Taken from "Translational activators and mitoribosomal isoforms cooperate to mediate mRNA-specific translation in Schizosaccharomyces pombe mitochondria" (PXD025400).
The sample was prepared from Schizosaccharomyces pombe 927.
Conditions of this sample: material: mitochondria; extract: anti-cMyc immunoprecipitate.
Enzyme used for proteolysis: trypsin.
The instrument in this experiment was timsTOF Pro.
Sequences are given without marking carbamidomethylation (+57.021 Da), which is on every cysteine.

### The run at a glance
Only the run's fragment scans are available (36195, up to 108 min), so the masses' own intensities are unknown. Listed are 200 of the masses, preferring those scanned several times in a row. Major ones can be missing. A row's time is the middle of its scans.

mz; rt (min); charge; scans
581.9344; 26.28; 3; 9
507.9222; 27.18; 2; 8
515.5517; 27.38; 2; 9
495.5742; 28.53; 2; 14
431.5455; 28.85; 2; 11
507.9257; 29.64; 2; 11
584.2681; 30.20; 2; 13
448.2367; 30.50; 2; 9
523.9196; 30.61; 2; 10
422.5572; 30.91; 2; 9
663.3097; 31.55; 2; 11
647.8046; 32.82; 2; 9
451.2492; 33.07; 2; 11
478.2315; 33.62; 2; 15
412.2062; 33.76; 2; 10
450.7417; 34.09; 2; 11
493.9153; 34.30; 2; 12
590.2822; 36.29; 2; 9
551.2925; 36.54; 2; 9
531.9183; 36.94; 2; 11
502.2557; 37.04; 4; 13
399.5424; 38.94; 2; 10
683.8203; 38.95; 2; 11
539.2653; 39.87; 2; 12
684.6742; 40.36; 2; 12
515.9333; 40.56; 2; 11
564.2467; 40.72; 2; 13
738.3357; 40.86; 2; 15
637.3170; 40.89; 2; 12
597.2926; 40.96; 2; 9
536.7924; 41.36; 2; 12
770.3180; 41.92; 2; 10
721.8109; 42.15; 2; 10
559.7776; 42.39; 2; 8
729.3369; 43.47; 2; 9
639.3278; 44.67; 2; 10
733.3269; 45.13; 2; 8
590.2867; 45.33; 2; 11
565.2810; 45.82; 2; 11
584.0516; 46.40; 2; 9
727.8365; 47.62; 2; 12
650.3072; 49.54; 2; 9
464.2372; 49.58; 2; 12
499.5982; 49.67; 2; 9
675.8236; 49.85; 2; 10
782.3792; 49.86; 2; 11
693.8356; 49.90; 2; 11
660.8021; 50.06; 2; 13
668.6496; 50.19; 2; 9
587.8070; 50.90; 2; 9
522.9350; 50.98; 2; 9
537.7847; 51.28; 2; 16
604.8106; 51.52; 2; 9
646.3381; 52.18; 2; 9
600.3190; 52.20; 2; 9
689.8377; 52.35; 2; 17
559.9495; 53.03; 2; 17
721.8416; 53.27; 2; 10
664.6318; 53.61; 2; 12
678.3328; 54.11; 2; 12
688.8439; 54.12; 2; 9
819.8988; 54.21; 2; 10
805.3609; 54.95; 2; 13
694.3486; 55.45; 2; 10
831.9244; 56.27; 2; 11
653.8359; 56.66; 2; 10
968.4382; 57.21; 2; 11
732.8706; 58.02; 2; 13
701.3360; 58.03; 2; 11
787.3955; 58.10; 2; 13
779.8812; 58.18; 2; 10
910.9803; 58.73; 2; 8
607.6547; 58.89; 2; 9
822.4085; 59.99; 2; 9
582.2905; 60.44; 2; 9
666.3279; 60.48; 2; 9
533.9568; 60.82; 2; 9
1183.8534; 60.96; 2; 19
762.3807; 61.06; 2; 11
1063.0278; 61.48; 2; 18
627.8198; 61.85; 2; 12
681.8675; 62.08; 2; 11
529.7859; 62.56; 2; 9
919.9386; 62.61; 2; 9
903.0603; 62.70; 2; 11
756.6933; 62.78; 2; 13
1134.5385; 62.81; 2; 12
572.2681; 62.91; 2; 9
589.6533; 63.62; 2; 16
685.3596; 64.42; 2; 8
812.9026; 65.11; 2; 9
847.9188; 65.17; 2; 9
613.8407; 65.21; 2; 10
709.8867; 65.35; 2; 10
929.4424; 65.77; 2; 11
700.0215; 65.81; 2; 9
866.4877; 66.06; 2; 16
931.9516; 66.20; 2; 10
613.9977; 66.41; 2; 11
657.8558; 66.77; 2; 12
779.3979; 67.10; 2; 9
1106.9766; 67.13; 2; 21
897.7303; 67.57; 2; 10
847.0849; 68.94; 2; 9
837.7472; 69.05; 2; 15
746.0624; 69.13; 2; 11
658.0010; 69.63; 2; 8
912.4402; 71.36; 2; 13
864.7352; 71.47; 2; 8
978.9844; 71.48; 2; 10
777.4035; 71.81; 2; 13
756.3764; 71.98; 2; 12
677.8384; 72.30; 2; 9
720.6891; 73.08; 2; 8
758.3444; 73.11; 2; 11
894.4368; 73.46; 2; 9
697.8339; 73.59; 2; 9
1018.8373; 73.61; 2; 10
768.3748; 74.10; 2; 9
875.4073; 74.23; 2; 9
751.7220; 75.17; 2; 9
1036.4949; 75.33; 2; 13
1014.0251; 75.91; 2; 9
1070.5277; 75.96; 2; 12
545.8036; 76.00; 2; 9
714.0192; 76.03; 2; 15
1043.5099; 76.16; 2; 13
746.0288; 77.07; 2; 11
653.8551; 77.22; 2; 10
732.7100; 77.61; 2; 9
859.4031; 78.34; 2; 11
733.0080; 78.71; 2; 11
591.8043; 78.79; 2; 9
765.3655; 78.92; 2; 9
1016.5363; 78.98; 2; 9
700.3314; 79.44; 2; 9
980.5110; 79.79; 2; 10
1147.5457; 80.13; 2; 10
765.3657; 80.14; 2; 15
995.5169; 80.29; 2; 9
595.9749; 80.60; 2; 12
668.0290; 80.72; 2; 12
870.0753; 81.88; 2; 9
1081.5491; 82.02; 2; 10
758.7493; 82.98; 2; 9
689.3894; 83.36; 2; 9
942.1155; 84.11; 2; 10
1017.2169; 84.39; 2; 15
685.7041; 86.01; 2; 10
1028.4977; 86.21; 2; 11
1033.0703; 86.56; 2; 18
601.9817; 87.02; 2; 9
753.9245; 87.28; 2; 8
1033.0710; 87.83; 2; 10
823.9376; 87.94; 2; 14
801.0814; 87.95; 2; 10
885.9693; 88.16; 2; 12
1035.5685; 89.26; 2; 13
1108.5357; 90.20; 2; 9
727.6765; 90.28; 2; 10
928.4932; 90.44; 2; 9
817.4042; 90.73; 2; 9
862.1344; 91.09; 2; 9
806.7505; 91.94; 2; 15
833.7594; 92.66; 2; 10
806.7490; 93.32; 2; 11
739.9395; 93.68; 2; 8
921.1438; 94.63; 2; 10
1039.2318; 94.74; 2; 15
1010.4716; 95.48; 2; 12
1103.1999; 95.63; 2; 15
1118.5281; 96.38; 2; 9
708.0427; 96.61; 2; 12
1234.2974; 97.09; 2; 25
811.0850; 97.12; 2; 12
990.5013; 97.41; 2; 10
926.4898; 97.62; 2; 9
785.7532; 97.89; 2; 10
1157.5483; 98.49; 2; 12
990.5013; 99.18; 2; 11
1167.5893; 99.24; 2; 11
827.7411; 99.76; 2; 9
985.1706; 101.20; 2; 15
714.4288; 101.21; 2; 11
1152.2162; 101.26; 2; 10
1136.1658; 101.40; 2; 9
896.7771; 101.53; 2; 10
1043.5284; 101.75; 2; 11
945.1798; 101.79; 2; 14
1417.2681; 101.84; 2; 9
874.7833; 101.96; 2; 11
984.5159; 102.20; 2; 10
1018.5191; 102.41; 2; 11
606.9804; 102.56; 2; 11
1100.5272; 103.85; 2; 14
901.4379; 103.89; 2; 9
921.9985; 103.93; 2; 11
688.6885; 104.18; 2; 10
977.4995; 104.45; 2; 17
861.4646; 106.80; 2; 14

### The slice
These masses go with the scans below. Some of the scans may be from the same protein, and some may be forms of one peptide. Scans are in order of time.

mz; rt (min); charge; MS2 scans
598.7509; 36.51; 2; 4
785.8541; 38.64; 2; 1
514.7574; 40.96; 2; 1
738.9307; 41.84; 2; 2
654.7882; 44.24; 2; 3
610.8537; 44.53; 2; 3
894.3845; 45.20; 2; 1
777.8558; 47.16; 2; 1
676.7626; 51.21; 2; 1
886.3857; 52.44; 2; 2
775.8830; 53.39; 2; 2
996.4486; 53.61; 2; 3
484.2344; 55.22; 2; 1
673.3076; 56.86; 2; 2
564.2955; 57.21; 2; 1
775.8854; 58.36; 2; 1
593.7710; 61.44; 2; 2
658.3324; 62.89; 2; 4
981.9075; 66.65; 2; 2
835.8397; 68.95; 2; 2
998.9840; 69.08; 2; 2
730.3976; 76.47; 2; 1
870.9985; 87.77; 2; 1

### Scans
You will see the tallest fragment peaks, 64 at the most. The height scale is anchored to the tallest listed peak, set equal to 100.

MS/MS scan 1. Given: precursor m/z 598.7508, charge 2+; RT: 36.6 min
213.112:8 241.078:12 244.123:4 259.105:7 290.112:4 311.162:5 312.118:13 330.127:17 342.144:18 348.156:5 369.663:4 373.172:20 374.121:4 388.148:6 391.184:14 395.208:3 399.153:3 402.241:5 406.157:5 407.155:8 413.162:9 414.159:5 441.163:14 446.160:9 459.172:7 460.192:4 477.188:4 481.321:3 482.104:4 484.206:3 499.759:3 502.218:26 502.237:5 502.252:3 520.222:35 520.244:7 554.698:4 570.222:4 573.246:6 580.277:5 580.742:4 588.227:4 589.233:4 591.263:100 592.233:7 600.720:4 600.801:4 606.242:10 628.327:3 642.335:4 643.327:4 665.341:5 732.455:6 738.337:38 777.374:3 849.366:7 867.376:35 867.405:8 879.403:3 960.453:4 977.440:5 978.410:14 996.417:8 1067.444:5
Peptide matches:
  EAEEFAEEDK | 0.99
Source protein: Endoplasmic reticulum chaperone BiP (bip1, P36604)
Peak assignments: b(3)-H2O 312.12, b(3) 330.13, internal EFA 348.16, y(6)^2 369.66, y(3)-H2O 373.17, internal EED 374.12, y(3) 391.18, b(4)-H2O 441.16, b(4) 459.17, y(4)-H2O 502.22, y(4) 520.22, y(5)-H2O 573.25, b(5)-H2O 588.23, y(5) 591.26, b(5) 606.24, y(6) 738.34, y(7)-H2O 849.37, y(7) 867.38, y(8)-H2O 978.41, y(8) 996.42, y(9) 1067.44

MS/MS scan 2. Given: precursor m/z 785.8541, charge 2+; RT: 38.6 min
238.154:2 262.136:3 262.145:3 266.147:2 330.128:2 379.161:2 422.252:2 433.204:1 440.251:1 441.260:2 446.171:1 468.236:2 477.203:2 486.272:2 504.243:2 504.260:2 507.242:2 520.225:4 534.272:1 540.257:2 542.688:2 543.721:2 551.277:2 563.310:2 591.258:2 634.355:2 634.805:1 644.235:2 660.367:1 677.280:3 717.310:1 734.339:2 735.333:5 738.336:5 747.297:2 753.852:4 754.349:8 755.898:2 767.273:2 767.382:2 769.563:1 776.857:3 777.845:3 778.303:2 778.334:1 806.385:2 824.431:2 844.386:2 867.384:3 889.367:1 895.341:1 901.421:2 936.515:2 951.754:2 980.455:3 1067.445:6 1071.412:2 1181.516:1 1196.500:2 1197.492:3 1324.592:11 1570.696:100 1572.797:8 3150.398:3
Against scan 1, this peptide measures about 374.21 Da heavier. Shared peaks include that scan's y(4), y(5), y(6), y(7) and y(9). Moved by the same mass: that scan's b(5) to 980.46 (b(8) here).
Peptide matches:
  M(+15.99)VKEAEEFAEEDK | 0.99
Source protein: Endoplasmic reticulum chaperone BiP (bip1, P36604)
Peak assignments: y(2) 262.14, b(4)-CH4SO 440.25, b(4) 504.24, y(4) 520.23, y(5) 591.26, y(6) 738.34, parent-CH4SO^2 753.85, parent-H2O^2 776.86, y(7) 867.38, b(8) 980.46, y(9) 1067.45, y(10) 1196.50, y(11) 1324.59, parent 1570.70

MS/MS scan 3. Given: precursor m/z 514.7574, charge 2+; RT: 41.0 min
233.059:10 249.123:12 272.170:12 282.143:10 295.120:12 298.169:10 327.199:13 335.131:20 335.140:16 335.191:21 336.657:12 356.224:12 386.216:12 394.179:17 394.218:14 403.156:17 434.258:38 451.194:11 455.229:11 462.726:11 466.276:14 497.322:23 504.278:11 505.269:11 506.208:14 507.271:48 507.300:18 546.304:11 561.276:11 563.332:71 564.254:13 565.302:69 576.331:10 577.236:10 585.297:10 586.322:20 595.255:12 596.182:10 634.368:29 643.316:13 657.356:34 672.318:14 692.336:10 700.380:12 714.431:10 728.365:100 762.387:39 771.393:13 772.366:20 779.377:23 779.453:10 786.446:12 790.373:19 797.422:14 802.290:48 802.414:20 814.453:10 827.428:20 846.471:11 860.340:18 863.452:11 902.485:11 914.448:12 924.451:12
Peptide matches:
  NSVYMVTSK | 0.99
Source protein: Vacuolar protein sorting/targeting protein 10 (vps10, O42930)
Peak assignments: y(3) 335.19, internal VYM 394.18, y(4) 434.26, y(5) 565.30, b(5)-H2O 577.24, b(5) 595.26, y(6) 728.37, y(7) 827.43, y(8) 914.45

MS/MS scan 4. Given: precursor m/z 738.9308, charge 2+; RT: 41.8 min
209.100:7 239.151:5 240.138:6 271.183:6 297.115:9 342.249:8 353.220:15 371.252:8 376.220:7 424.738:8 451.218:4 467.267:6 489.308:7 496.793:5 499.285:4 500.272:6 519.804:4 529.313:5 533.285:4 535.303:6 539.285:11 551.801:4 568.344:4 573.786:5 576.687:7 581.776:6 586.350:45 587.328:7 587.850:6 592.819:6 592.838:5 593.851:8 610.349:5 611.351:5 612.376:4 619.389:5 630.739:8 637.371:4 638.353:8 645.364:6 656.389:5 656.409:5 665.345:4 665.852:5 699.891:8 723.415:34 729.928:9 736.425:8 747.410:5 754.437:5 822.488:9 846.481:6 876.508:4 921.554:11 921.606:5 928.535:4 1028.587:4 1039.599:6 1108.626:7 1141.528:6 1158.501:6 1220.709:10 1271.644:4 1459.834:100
Peptide matches:
  QKLDAVVHPITQK | 0.99
Source protein: Endoplasmic reticulum chaperone BiP (bip1, P36604)
Peak assignments: b(2)-H2O 239.15, b(2)-NH3 240.14, a(3) 342.25, b(3)-NH3 353.22, y(3) 376.22, b(4)-H2O 467.27, y(4) 489.31, y(9)^2 496.79, b(5)-NH3 539.29, y(5)-H2O 568.34, y(5) 586.35, b(11)-H2O^2 592.84, b(6)-H2O 637.37, b(6)-NH3 638.35, y(6) 723.42, parent-H2O^2 729.93, b(7)-H2O 736.43, b(7) 754.44, y(7) 822.49, y(8) 921.55, y(11) 1220.71

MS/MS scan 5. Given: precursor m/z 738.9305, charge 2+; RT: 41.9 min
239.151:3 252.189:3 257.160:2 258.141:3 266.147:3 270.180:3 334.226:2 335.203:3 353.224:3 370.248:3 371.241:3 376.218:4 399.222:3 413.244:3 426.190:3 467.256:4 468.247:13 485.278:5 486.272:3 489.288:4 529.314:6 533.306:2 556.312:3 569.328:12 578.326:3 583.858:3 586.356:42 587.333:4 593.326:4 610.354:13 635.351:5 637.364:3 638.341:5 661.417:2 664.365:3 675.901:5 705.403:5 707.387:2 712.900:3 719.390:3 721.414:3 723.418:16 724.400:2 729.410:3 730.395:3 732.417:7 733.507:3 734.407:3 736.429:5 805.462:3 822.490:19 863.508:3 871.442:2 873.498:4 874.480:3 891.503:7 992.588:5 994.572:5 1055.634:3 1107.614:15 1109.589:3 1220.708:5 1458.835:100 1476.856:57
The same precursor as scan 4 and at about the same time. The peaks in common include scan 4's y(3), y(5), y(6), y(7) and y(11).
Peptide matches:
  QKLDAVVHPITQK | 0.99
Source protein: Endoplasmic reticulum chaperone BiP (bip1, P36604)
Peak assignments: b(2)-H2O 239.15, b(2) 257.16, y(2)-NH3 258.14, internal AVV 270.18, b(3)-NH3 353.22, b(3) 370.25, y(3) 376.22, internal LDAV 399.22, b(4)-H2O 467.26, b(4)-NH3 468.25, b(4) 485.28, b(9)-NH3^2 486.27, b(5) 556.31, y(5)-NH3 569.33, y(5) 586.36, b(11)-NH3^2 593.33, b(6)-H2O 637.36, b(6)-NH3 638.34, y(6)-H2O 705.40, y(6) 723.42, b(7)-H2O 736.43, y(7)-NH3 805.46, y(7) 822.49, a(8) 863.51, b(8)-H2O 873.50, b(8)-NH3 874.48, b(8) 891.50, y(9) 992.59, y(10) 1107.61, y(11) 1220.71, parent 1476.86

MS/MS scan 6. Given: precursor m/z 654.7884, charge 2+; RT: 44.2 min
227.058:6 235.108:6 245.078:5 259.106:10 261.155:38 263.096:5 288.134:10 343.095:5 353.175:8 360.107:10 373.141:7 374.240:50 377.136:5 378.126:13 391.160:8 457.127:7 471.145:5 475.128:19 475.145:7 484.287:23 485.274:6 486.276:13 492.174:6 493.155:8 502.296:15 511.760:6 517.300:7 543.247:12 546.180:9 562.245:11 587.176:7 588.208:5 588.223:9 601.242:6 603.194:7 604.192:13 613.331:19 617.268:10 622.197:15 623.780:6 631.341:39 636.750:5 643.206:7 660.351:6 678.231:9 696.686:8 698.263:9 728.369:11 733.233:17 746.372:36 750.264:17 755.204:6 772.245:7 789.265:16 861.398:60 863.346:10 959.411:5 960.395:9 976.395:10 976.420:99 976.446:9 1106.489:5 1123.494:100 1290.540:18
Peptide matches:
  GQFDDDEQLGGK | 0.99
Source protein: Endoplasmic reticulum chaperone BiP (bip1, P36604)
Peak assignments: internal DE 245.08, y(3) 261.16, internal DDE 360.11, y(4) 374.24, internal FDD 378.13, internal QFD 391.16, internal DDDE 475.13, y(5)-NH3 485.27, internal FDDD 493.16, y(5) 502.30, b(5)-NH3 546.18, y(10)^2 562.25, y(6)-H2O 613.33, y(11)-H2O^2 617.27, y(6) 631.34, b(6) 678.23, y(7)-H2O 728.37, y(7) 746.37, b(7)-H2O 789.27, y(8) 861.40, y(9)-NH3 959.41, y(9) 976.42, y(10) 1123.49

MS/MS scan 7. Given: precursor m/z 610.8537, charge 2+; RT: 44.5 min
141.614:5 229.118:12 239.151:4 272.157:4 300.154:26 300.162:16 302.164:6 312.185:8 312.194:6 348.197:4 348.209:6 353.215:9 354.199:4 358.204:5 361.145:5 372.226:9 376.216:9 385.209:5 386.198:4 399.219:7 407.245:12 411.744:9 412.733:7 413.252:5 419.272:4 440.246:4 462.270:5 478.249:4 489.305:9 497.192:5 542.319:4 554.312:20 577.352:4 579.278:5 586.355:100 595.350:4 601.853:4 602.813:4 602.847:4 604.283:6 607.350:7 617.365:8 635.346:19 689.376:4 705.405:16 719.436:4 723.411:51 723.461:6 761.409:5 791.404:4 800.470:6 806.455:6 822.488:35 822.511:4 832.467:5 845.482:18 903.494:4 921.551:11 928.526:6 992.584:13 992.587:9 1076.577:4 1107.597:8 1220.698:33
Relative to scan 5, this peptide measures about 256.15 Da lighter. Recurring here: scan 5's y(3), y(5), y(6), y(7), y(9) and y(10). Moved by the same mass: that scan's b(4) to 229.12 (b(2) here), b(5) to 300.15 (b(3) here), b(8) to 635.35 (b(6) here).
Peptide matches:
  LDAVVHPITQK | 0.99
Source protein: Endoplasmic reticulum chaperone BiP (bip1, P36604)
Peak assignments: b(2) 229.12, a(3) 272.16, b(3) 300.15, internal PIT 312.19, y(3)-H2O 358.20, y(3) 376.22, internal DAVV 385.21, b(4) 399.22, y(7)^2 411.74, internal PITQ 440.25, y(4) 489.31, y(10)^2 554.31, y(5) 586.36, parent-H2O^2 601.85, a(6) 607.35, b(6) 635.35, y(6)-H2O 705.41, y(6) 723.41, y(7) 822.49, b(8) 845.48, y(8) 921.55, b(9)-H2O 928.53, y(9) 992.59, y(10) 1107.60, parent 1220.70

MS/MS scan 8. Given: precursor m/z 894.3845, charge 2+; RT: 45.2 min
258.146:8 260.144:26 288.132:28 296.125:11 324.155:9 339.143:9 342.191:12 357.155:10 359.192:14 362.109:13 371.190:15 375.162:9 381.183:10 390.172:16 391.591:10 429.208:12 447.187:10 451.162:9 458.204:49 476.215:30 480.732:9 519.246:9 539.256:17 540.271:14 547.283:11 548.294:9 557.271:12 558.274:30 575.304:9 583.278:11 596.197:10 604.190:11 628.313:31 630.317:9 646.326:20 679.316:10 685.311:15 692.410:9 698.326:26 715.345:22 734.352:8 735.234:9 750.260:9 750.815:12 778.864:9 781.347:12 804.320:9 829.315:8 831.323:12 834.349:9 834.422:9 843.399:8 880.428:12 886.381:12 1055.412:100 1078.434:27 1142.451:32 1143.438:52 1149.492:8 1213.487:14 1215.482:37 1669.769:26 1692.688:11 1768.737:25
Peptide matches:
  TWSTVASPESSCNSM(+15.99)K | 0.99
Source protein: Vacuolar protein sorting/targeting protein 10 (vps10, O42930)
Peak assignments: internal VAS 258.15, a(2) 260.14, b(2) 288.13, b(3)-H2O 357.16, internal STVA 359.19, b(3) 375.16, y(3) 381.18, b(4)-H2O 458.20, b(4) 476.22, b(5)-H2O 557.27, b(6)-H2O 628.31, b(6) 646.33, b(7)-H2O 715.35, y(14)^2 750.82, y(7) 829.32, y(9) 1055.41, y(10) 1142.45, y(11) 1213.49

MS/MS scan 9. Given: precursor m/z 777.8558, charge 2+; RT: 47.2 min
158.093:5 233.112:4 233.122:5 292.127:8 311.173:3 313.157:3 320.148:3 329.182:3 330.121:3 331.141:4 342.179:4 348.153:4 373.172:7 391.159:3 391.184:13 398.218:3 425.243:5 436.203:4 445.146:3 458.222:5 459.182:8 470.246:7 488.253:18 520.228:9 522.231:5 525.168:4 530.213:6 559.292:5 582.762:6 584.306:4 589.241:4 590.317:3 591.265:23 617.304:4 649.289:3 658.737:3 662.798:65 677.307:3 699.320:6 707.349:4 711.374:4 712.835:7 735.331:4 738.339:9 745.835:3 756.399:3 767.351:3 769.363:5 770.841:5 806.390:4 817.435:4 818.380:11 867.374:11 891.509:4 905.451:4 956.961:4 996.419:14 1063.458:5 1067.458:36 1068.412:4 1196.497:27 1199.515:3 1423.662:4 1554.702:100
Compared with scan 2, this peptide measures about 16.00 Da lighter. The peaks in common include that scan's y(4), y(5), y(6), y(7), y(9) and y(10). Shifted by that mass: that scan's b(4) to 488.25.
Peptide matches:
  MVKEAEEFAEEDK | 0.99
Source protein: Endoplasmic reticulum chaperone BiP (bip1, P36604)
Peak assignments: internal KEA-H2O 311.17, internal KEA 329.18, y(3)-H2O 373.17, y(3) 391.18, b(4)-H2O 470.25, b(4) 488.25, y(4) 520.23, b(5) 559.29, b(10)^2 582.76, y(5) 591.27, y(11)^2 662.80, y(6) 738.34, y(7) 867.37, y(8) 996.42, y(9) 1067.46, y(10) 1196.50, y(12) 1423.66, parent 1554.70

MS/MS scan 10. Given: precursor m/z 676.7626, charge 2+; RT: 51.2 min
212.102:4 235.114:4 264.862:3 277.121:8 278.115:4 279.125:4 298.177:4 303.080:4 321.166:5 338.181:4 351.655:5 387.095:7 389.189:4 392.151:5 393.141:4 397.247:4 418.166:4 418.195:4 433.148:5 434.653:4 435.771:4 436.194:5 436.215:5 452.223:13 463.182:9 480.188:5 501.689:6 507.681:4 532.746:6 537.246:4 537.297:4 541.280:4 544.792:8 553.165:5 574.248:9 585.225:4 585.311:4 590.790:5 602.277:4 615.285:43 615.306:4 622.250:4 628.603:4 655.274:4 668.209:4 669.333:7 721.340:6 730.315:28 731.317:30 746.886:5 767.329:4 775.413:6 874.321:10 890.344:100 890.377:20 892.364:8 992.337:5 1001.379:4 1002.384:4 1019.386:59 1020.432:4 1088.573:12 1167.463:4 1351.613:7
Peptide matches:
  ADFECDYNYR | 0.99
Source protein: Vacuolar protein sorting/targeting protein 10 (vps10, O42930)
Peak assignments: internal YN 278.12, y(2) 338.18, internal DYN 393.14, y(3) 452.22, b(4) 463.18, y(7)-NH3^2 501.69, y(4) 615.29, y(5) 730.32, y(6) 890.34, y(7)-H2O 1001.38, y(7)-H2O 13C 1002.38, y(7) 1019.39

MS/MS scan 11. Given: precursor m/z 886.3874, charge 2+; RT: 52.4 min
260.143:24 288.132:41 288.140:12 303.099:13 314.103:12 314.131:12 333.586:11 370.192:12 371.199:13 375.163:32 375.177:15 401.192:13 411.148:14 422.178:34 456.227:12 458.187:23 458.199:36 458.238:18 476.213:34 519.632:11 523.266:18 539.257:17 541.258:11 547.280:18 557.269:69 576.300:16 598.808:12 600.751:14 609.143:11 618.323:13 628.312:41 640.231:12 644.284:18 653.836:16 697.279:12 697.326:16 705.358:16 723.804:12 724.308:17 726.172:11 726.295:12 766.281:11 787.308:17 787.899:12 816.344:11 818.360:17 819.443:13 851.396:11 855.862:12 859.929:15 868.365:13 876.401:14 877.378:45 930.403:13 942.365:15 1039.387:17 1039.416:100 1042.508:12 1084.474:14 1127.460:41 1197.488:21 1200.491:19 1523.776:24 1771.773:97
Compared with scan 8, the neutral mass is about 15.99 Da lighter. Recurring here: that scan's b(2), b(3) and b(4). Moved by the same mass: that scan's y(9) to 1039.42, y(11) to 1197.49.
Peptide matches:
  TWSTVASPESSCNSMK | 0.90
Source protein: Vacuolar protein sorting/targeting protein 10 (vps10, O42930)
Peak assignments: a(2) 260.14, b(2) 288.13, b(3) 375.16, b(4)-H2O 458.20, b(4) 476.21, b(5)-H2O 557.27, b(6)-H2O 628.31, y(6) 726.30, parent-H2O^2 877.38, y(8) 942.37, y(9) 1039.42, y(11) 1197.49

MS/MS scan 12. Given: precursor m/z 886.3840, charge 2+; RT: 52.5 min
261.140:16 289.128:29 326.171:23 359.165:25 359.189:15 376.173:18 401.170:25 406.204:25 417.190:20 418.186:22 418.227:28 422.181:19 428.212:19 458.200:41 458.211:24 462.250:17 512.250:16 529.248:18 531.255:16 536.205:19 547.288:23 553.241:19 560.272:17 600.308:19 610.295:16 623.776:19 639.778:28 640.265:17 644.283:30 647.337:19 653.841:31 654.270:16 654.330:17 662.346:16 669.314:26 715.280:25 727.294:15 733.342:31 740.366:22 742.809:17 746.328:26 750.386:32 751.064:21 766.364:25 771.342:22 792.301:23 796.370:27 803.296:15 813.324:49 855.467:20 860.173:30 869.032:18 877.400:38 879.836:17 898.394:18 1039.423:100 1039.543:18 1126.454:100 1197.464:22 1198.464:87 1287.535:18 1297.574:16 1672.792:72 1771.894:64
Relative to scan 8, the neutral mass is about 16.00 Da lighter. Moved by the same mass, divided by the ion's charge: that scan's y(7) to 813.32, y(9) to 1039.42, y(10) to 1126.45, y(11) to 1197.46, y(14)^2 to 742.81.
Peptide matches:
  TWSTVASPESSCNSMK | 0.90
Source protein: Vacuolar protein sorting/targeting protein 10 (vps10, O42930)
Peak assignments: internal STVA 359.19, b(4)-H2O 458.20, y(12)-H2O^2 639.78, y(12)-NH3^2 640.27, b(7) 733.34, y(14)^2 742.81, y(7) 813.32, y(9) 1039.42, y(10) 1126.45, y(11) 1197.46

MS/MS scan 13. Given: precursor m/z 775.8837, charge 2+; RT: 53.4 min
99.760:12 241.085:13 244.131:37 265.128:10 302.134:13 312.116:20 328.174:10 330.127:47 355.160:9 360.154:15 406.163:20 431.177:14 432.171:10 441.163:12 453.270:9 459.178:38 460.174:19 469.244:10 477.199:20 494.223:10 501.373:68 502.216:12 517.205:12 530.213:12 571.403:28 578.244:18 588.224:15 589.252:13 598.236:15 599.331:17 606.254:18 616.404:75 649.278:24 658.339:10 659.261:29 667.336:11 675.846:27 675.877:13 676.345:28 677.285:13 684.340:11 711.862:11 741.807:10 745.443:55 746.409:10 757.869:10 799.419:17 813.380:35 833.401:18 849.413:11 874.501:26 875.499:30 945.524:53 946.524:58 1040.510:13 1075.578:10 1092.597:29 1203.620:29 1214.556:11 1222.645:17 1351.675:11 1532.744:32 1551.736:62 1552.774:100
Against scan 1, this peptide measures about 354.27 Da heavier. Shared peaks include that scan's b(3) and b(4). Shifted by that mass: scan 1's y(3) to 745.44 (y(6) here), y(4) to 874.50 (y(7) here), y(5) to 945.52 (y(8) here), y(6) to 1092.60 (y(9) here).
Peptide matches:
  EAEEFAEEDKILK | 0.99
Source protein: Endoplasmic reticulum chaperone BiP (bip1, P36604)
Peak assignments: a(3) 302.13, b(3)-H2O 312.12, b(3) 330.13, internal EEF 406.16, a(4) 431.18, b(4)-H2O 441.16, b(4) 459.18, internal AEEF 477.20, y(4) 501.37, internal EEDK 502.22, b(5)-H2O 588.22, y(5) 616.40, b(6)-H2O 659.26, y(11)-NH3^2 667.34, y(11)^2 675.85, y(11)^2 13C 676.35, b(6) 677.29, y(6) 745.44, y(7) 874.50, y(8) 945.52, y(8) 13C 946.52, y(9)-NH3 1075.58, y(9) 1092.60, y(10)-H2O 1203.62

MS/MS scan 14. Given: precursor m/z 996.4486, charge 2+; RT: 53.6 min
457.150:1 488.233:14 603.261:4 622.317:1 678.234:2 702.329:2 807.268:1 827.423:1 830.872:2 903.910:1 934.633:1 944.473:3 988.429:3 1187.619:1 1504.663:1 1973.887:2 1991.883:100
Relative to scan 6, the neutral mass is about 683.32 Da heavier. Shared peaks include that scan's b(6). Moved by the same mass, divided by the ion's charge: scan 6's y(3) to 944.47 (y(9) here), y(10)^2 to 903.91 (y(16)^2 here).
Peptide matches:
  GQFDDDEQLGGKVDPEDK | 0.90
Source protein: Endoplasmic reticulum chaperone BiP (bip1, P36604)
Peak assignments: y(4) 488.23, y(5) 603.26, b(6) 678.23, y(6) 702.33, b(7) 807.27, y(16)^2 903.91, y(9) 944.47, b(14) 1504.66, parent 1991.88

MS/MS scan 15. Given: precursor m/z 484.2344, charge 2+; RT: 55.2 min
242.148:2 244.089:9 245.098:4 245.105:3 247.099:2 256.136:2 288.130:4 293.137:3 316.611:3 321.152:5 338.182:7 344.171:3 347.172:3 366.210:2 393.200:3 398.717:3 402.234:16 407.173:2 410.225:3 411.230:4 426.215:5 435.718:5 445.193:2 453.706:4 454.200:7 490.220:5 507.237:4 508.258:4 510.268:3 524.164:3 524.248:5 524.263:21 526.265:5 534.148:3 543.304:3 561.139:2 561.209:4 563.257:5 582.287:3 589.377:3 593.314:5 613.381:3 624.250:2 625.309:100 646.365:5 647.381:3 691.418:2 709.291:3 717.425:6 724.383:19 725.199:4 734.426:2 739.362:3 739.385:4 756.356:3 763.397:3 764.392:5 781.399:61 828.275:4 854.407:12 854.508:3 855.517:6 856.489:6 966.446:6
Peptide matches:
  DAGVTWYR | 0.99
Source protein: Vacuolar protein sorting/targeting protein 10 (vps10, O42930)
Peak assignments: y(2) 338.18, y(3)-NH3 507.24, y(3) 524.26, y(4) 625.31, y(5) 724.38, y(6) 781.40

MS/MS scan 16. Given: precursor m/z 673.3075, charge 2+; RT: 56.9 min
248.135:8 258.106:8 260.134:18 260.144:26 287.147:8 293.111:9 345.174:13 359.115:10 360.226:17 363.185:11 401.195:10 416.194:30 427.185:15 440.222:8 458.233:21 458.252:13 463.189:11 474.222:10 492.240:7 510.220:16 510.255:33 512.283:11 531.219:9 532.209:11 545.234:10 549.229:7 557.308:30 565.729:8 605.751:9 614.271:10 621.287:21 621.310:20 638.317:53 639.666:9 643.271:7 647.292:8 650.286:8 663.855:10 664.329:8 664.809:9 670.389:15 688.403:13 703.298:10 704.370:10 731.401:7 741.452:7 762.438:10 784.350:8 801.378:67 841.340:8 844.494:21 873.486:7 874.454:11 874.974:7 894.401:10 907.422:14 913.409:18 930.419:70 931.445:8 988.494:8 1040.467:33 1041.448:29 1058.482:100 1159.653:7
Peptide matches:
  TWQEYQFSEK | 0.99
Source protein: Vacuolar protein sorting/targeting protein 10 (vps10, O42930)
Peak assignments: a(2) 260.14, y(3)-H2O 345.17, y(3) 363.19, y(6)^2 401.20, b(3) 416.19, y(4)-H2O 492.24, y(4) 510.26, b(4) 545.23, internal QEYQ 549.23, y(9)-NH3^2 614.27, y(5)-NH3 621.29, y(5) 638.32, y(6)-NH3 784.35, y(6) 801.38, y(7)-NH3 913.41, y(7) 930.42, y(8)-H2O 1040.47, y(8)-NH3 1041.45, y(8) 1058.48

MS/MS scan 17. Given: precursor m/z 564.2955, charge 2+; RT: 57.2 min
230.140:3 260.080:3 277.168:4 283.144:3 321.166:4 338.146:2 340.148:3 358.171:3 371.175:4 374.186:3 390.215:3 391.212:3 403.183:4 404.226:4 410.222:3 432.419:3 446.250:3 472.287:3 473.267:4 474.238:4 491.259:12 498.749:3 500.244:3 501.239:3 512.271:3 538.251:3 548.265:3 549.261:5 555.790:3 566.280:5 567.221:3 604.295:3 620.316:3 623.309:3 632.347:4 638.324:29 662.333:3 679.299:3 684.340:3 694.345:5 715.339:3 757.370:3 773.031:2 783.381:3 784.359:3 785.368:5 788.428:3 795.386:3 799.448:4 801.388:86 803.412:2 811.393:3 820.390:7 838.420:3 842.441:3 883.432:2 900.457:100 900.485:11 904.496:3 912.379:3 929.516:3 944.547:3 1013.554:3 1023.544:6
Peptide matches:
  NIVYFTTNR | 0.99
Source protein: Vacuolar protein sorting/targeting protein 10 (vps10, O42930)
Peak assignments: y(3) 390.22, y(4)-NH3 474.24, y(4) 491.26, parent-NH3^2 555.79, b(5)-NH3 620.32, y(5) 638.32, y(6)-H2O 783.38, y(6)-NH3 784.36, y(6) 801.39, y(7)-NH3 883.43, y(7) 900.46, y(8) 1013.55

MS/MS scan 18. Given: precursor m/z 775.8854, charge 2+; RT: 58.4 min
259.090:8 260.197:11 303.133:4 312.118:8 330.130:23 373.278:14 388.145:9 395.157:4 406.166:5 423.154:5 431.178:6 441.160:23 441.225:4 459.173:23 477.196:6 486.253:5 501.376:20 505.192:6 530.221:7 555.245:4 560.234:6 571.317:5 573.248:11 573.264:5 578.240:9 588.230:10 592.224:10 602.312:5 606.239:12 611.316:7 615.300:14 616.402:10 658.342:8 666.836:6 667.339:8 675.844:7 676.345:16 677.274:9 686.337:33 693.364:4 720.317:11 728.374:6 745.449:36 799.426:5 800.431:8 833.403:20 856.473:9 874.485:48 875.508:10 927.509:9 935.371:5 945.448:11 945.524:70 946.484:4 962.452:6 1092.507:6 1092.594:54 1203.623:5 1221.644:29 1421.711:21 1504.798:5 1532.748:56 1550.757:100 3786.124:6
Same precursor as scan 13, but 5 min later. Shared peaks include scan 13's b(6), y(4), y(5), y(6), y(7), y(8), y(9) and y(11)^2.
Peptide matches:
  EAEEFAEEDKILK | 0.99
Source protein: Endoplasmic reticulum chaperone BiP (bip1, P36604)
Peak assignments: internal EE 259.09, y(2) 260.20, b(3)-H2O 312.12, b(3) 330.13, y(3) 373.28, a(4) 431.18, b(4)-H2O 441.16, b(4) 459.17, internal AEEF 477.20, internal EDKI 486.25, y(4) 501.38, b(5)-H2O 588.23, y(10)-H2O^2 602.31, b(5) 606.24, y(10)^2 611.32, y(5) 616.40, y(11)-H2O^2 666.84, y(11)-NH3^2 667.34, y(11)^2 675.84, b(6) 677.27, y(6) 745.45, y(7)-H2O 856.47, y(7) 874.49, y(8)-H2O 927.51, b(8) 935.37, y(8) 945.52, y(9) 1092.59, y(10)-H2O 1203.62, y(10) 1221.64, y(12) 1421.71, parent 1550.76

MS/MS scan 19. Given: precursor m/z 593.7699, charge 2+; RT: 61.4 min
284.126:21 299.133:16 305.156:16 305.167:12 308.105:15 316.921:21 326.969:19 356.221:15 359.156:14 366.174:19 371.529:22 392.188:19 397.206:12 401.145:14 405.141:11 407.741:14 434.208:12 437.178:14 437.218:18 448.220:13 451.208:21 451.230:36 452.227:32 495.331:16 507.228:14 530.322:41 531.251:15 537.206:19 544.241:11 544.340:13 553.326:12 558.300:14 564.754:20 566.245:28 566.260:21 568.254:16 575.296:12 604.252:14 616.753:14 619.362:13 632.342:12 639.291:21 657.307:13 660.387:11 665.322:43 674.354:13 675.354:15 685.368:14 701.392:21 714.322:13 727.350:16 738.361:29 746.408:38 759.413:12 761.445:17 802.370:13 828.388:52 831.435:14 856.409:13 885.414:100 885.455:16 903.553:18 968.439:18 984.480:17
Peptide matches:
  DSVGYVDFER | 0.99
Source protein: Vacuolar protein sorting/targeting protein 10 (vps10, O42930)
Peak assignments: b(3)-H2O 284.13, b(4) 359.16, y(3)-NH3 434.21, y(3) 451.23, y(4) 566.26, y(5) 665.32, y(6) 828.39, y(7) 885.41, y(8) 984.48

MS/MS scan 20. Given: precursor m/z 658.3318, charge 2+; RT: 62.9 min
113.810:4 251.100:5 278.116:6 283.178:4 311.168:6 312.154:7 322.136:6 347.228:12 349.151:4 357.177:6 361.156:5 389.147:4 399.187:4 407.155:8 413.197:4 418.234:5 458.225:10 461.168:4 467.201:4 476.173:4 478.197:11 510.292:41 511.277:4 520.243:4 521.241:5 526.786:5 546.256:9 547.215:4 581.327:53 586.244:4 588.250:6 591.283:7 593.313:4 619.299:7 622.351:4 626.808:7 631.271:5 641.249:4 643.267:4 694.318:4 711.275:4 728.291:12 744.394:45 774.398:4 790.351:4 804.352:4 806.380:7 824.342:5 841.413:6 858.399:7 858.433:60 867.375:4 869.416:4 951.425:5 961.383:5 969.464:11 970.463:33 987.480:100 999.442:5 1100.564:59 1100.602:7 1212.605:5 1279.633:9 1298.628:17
Peptide matches:
  NTLENYAYSLK | 0.99
Source protein: Endoplasmic reticulum chaperone BiP (bip1, P36604)
Peak assignments: internal NY 278.12, b(3)-H2O 311.17, b(3)-NH3 312.15, y(3) 347.23, internal NYA 349.15, internal LEN 357.18, internal ENY-H2O 389.15, internal ENY 407.16, b(4) 458.23, internal ENYA 478.20, y(4) 510.29, internal LENY 520.24, y(5) 581.33, y(6) 744.39, y(7)-NH3 841.41, y(7) 858.43, b(8)-H2O 951.43, y(8)-H2O 969.46, y(8)-NH3 970.46, y(8) 987.48, y(9) 1100.56

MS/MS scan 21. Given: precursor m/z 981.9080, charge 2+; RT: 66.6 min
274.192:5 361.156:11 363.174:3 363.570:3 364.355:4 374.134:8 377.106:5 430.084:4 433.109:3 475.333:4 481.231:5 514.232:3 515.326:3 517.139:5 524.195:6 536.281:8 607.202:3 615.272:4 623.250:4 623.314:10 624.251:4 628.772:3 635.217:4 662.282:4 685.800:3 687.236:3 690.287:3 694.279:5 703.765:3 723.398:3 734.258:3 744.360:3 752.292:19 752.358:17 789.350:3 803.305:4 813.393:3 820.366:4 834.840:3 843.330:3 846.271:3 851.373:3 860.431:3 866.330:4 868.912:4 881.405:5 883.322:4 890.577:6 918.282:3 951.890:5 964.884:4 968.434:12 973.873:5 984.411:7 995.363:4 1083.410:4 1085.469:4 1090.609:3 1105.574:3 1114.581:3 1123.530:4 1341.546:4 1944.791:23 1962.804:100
Peptide matches:
  TCVFDEENSEESDFVR | 0.99
Source protein: Vacuolar protein sorting/targeting protein 10 (vps10, O42930)
Peak assignments: y(2) 274.19, b(3) 361.16, y(4) 536.28, b(5) 623.25, y(5) 623.31, y(11)-NH3^2 662.28, b(6) 752.29, y(6) 752.36, y(14)^2 851.37, y(7) 881.41, y(8) 968.43, b(8) 995.36, parent 1962.80

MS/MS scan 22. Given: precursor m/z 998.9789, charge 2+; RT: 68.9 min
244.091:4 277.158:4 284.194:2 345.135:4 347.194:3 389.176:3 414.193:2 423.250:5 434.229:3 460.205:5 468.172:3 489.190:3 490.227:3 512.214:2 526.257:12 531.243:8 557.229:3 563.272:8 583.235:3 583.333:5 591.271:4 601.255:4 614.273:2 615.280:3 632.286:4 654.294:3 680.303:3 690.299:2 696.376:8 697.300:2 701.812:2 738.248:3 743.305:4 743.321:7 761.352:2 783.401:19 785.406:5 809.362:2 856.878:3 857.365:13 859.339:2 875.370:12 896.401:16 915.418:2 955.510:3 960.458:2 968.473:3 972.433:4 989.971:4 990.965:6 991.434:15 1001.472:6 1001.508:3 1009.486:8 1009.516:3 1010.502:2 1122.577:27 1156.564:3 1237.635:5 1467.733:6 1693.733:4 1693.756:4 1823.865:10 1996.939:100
Peptide matches:
  LGSDSATENPLESGISYTR | 0.90
Source protein: Vacuolar protein sorting/targeting protein 10 (vps10, O42930)
Peak assignments: b(5) 460.21, y(4) 526.26, b(6) 531.24, b(7)-H2O 614.27, b(7) 632.29, y(6) 696.38, b(8)-H2O 743.32, y(7) 783.40, b(9)-H2O 857.37, b(9) 875.37, b(10) 972.43, parent-H2O^2 989.97, y(10) 1122.58, parent 1996.94
Probably co-isolated: SAQEGQNQFLSM(+15.99)VESEAK, 2+, precursor 999.96. Ions: y(3) 347.19, y(5) 563.27, b(6) 601.26, y(8) 896.40, y(9) 1009.49, y(10) 1156.56

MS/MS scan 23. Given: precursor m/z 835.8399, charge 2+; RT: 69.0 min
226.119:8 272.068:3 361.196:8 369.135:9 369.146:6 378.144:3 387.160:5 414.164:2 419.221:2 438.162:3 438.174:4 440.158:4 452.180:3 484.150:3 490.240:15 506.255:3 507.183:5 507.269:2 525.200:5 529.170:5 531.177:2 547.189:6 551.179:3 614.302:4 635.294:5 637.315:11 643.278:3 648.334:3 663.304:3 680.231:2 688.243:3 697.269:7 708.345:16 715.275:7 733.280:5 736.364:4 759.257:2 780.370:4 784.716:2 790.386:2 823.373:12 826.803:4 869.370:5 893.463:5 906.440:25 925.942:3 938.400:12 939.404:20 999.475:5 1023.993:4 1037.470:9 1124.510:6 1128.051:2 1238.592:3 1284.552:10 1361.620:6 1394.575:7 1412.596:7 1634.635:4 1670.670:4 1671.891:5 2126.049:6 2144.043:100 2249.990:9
Peptide matches:
  EEQCSVDDAFEWR | 0.99
Source protein: Vacuolar protein sorting/targeting protein 10 (vps10, O42930)
Peak assignments: y(2) 361.20, b(3)-H2O 369.15, y(3) 490.24, b(4)-H2O 529.17, b(4) 547.19, y(4) 637.32, y(5) 708.35, b(6)-H2O 715.28, b(6) 733.28, y(6) 823.37, y(7) 938.40, y(8) 1037.47, y(9) 1124.51, y(10) 1284.55, y(11)-H2O 1394.58, y(11) 1412.60, parent 1670.67

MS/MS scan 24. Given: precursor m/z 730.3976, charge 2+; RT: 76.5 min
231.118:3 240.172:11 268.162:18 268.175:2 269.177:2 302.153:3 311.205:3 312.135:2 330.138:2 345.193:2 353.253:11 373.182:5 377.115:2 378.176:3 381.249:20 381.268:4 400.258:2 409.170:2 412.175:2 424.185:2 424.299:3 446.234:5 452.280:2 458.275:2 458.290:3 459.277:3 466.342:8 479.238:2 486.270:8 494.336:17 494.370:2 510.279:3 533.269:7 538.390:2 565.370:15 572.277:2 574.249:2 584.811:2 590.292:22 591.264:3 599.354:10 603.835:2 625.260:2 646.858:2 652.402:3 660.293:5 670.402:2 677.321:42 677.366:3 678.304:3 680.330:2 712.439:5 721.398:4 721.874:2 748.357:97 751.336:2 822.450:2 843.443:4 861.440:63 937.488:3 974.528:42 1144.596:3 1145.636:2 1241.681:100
Peptide matches:
  FAPGILLASGSVGDR | 0.99
Source protein: Vacuolar protein sorting/targeting protein 10 (vps10, O42930)
Peak assignments: y(3)-NH3 330.14, a(4) 345.19, b(4) 373.18, internal PGIL 381.25, y(4) 446.23, a(5) 458.28, b(5) 486.27, internal PGILL 494.34, y(5) 533.27, internal PGILLA 565.37, y(6)-H2O 572.28, y(6) 590.29, b(6) 599.35, y(7)-NH3 660.29, y(7) 677.32, b(7) 712.44, parent-H2O^2 721.40, y(8) 748.36, y(9) 861.44, y(10) 974.53, y(13) 1241.68

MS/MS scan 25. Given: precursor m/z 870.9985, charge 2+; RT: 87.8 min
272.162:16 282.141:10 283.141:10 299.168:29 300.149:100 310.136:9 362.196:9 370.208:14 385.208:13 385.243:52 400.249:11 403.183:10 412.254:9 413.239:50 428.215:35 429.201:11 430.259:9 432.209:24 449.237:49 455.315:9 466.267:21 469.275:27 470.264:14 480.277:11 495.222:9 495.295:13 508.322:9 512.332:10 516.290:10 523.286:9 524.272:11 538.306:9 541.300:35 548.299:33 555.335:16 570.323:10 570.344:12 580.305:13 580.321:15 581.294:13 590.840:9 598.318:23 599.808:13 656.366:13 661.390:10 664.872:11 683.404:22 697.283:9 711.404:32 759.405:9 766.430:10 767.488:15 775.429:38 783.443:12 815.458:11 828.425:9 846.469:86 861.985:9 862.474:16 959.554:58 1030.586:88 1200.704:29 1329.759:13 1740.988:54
Peptide matches:
  LEGIQGIALANIVSNTK | 0.99
Source protein: Vacuolar protein sorting/targeting protein 10 (vps10, O42930)
Peak assignments: a(3) 272.16, b(3)-H2O 282.14, internal QGIA 370.21, a(4) 385.24, internal IQGI 412.25, b(4) 413.24, internal EGIQ 428.22, y(4)-NH3 432.21, y(4) 449.24, y(9)^2 480.28, b(5)-H2O 523.29, b(5)-NH3 524.27, b(5) 541.30, y(5) 548.30, a(6) 570.32, b(6)-H2O 580.31, b(6)-NH3 581.29, b(6) 598.32, y(13)-NH3^2 656.37, y(6) 661.39, y(13)^2 664.87, a(7) 683.40, b(7) 711.40, y(7) 775.43, y(8) 846.47, parent-H2O^2 861.99, parent-NH3^2 862.47, y(9) 959.55, y(10) 1030.59, y(12) 1200.70, parent 1740.99

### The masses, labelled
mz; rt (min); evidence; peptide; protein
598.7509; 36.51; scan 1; EAEEFAEEDK; bip1
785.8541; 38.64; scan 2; M(+15.99)VKEAEEFAEEDK; bip1
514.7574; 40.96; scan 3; NSVYMVTSK; vps10
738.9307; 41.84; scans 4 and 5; QKLDAVVHPITQK; bip1
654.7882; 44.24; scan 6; GQFDDDEQLGGK; bip1
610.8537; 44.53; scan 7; LDAVVHPITQK; bip1
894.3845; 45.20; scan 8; TWSTVASPESSCNSM(+15.99)K; vps10
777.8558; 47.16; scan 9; MVKEAEEFAEEDK; bip1
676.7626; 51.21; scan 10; ADFECDYNYR; vps10
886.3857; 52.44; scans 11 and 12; TWSTVASPESSCNSMK; vps10
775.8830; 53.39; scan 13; EAEEFAEEDKILK; bip1
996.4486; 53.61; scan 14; GQFDDDEQLGGKVDPEDK; bip1
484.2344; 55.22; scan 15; DAGVTWYR; vps10
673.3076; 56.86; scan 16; TWQEYQFSEK; vps10
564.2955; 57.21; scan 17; NIVYFTTNR; vps10
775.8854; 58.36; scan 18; EAEEFAEEDKILK; bip1
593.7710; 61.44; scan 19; DSVGYVDFER; vps10
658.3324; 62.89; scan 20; NTLENYAYSLK; bip1
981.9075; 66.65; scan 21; TCVFDEENSEESDFVR; vps10
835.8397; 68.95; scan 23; EEQCSVDDAFEWR; vps10
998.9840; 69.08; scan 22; LGSDSATENPLESGISYTR; vps10
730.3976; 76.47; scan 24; FAPGILLASGSVGDR; vps10
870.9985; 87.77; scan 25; LEGIQGIALANIVSNTK; vps10

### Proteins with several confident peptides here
- Scans 1, 2, 4, 5, 6, 7, 9, 13, 14, 18 and 20: 8 peptides of Endoplasmic reticulum chaperone BiP (bip1, P36604). These scans cover residues 546-561, 568-596 and 627-639 of its 663 residues.
- Scans 3, 8, 10, 11, 12, 15, 16, 17, 19, 21, 22, 23, 24 and 25: 12 peptides of Vacuolar protein sorting/targeting protein 10 (vps10, O42930). These scans cover residues 396-411, 433-447, 766-783, 1000-1026, 1116-1123, 1161-1170, 1214-1229, 1279-1288, 1308-1320 and 1398-1416 of its 1466 residues.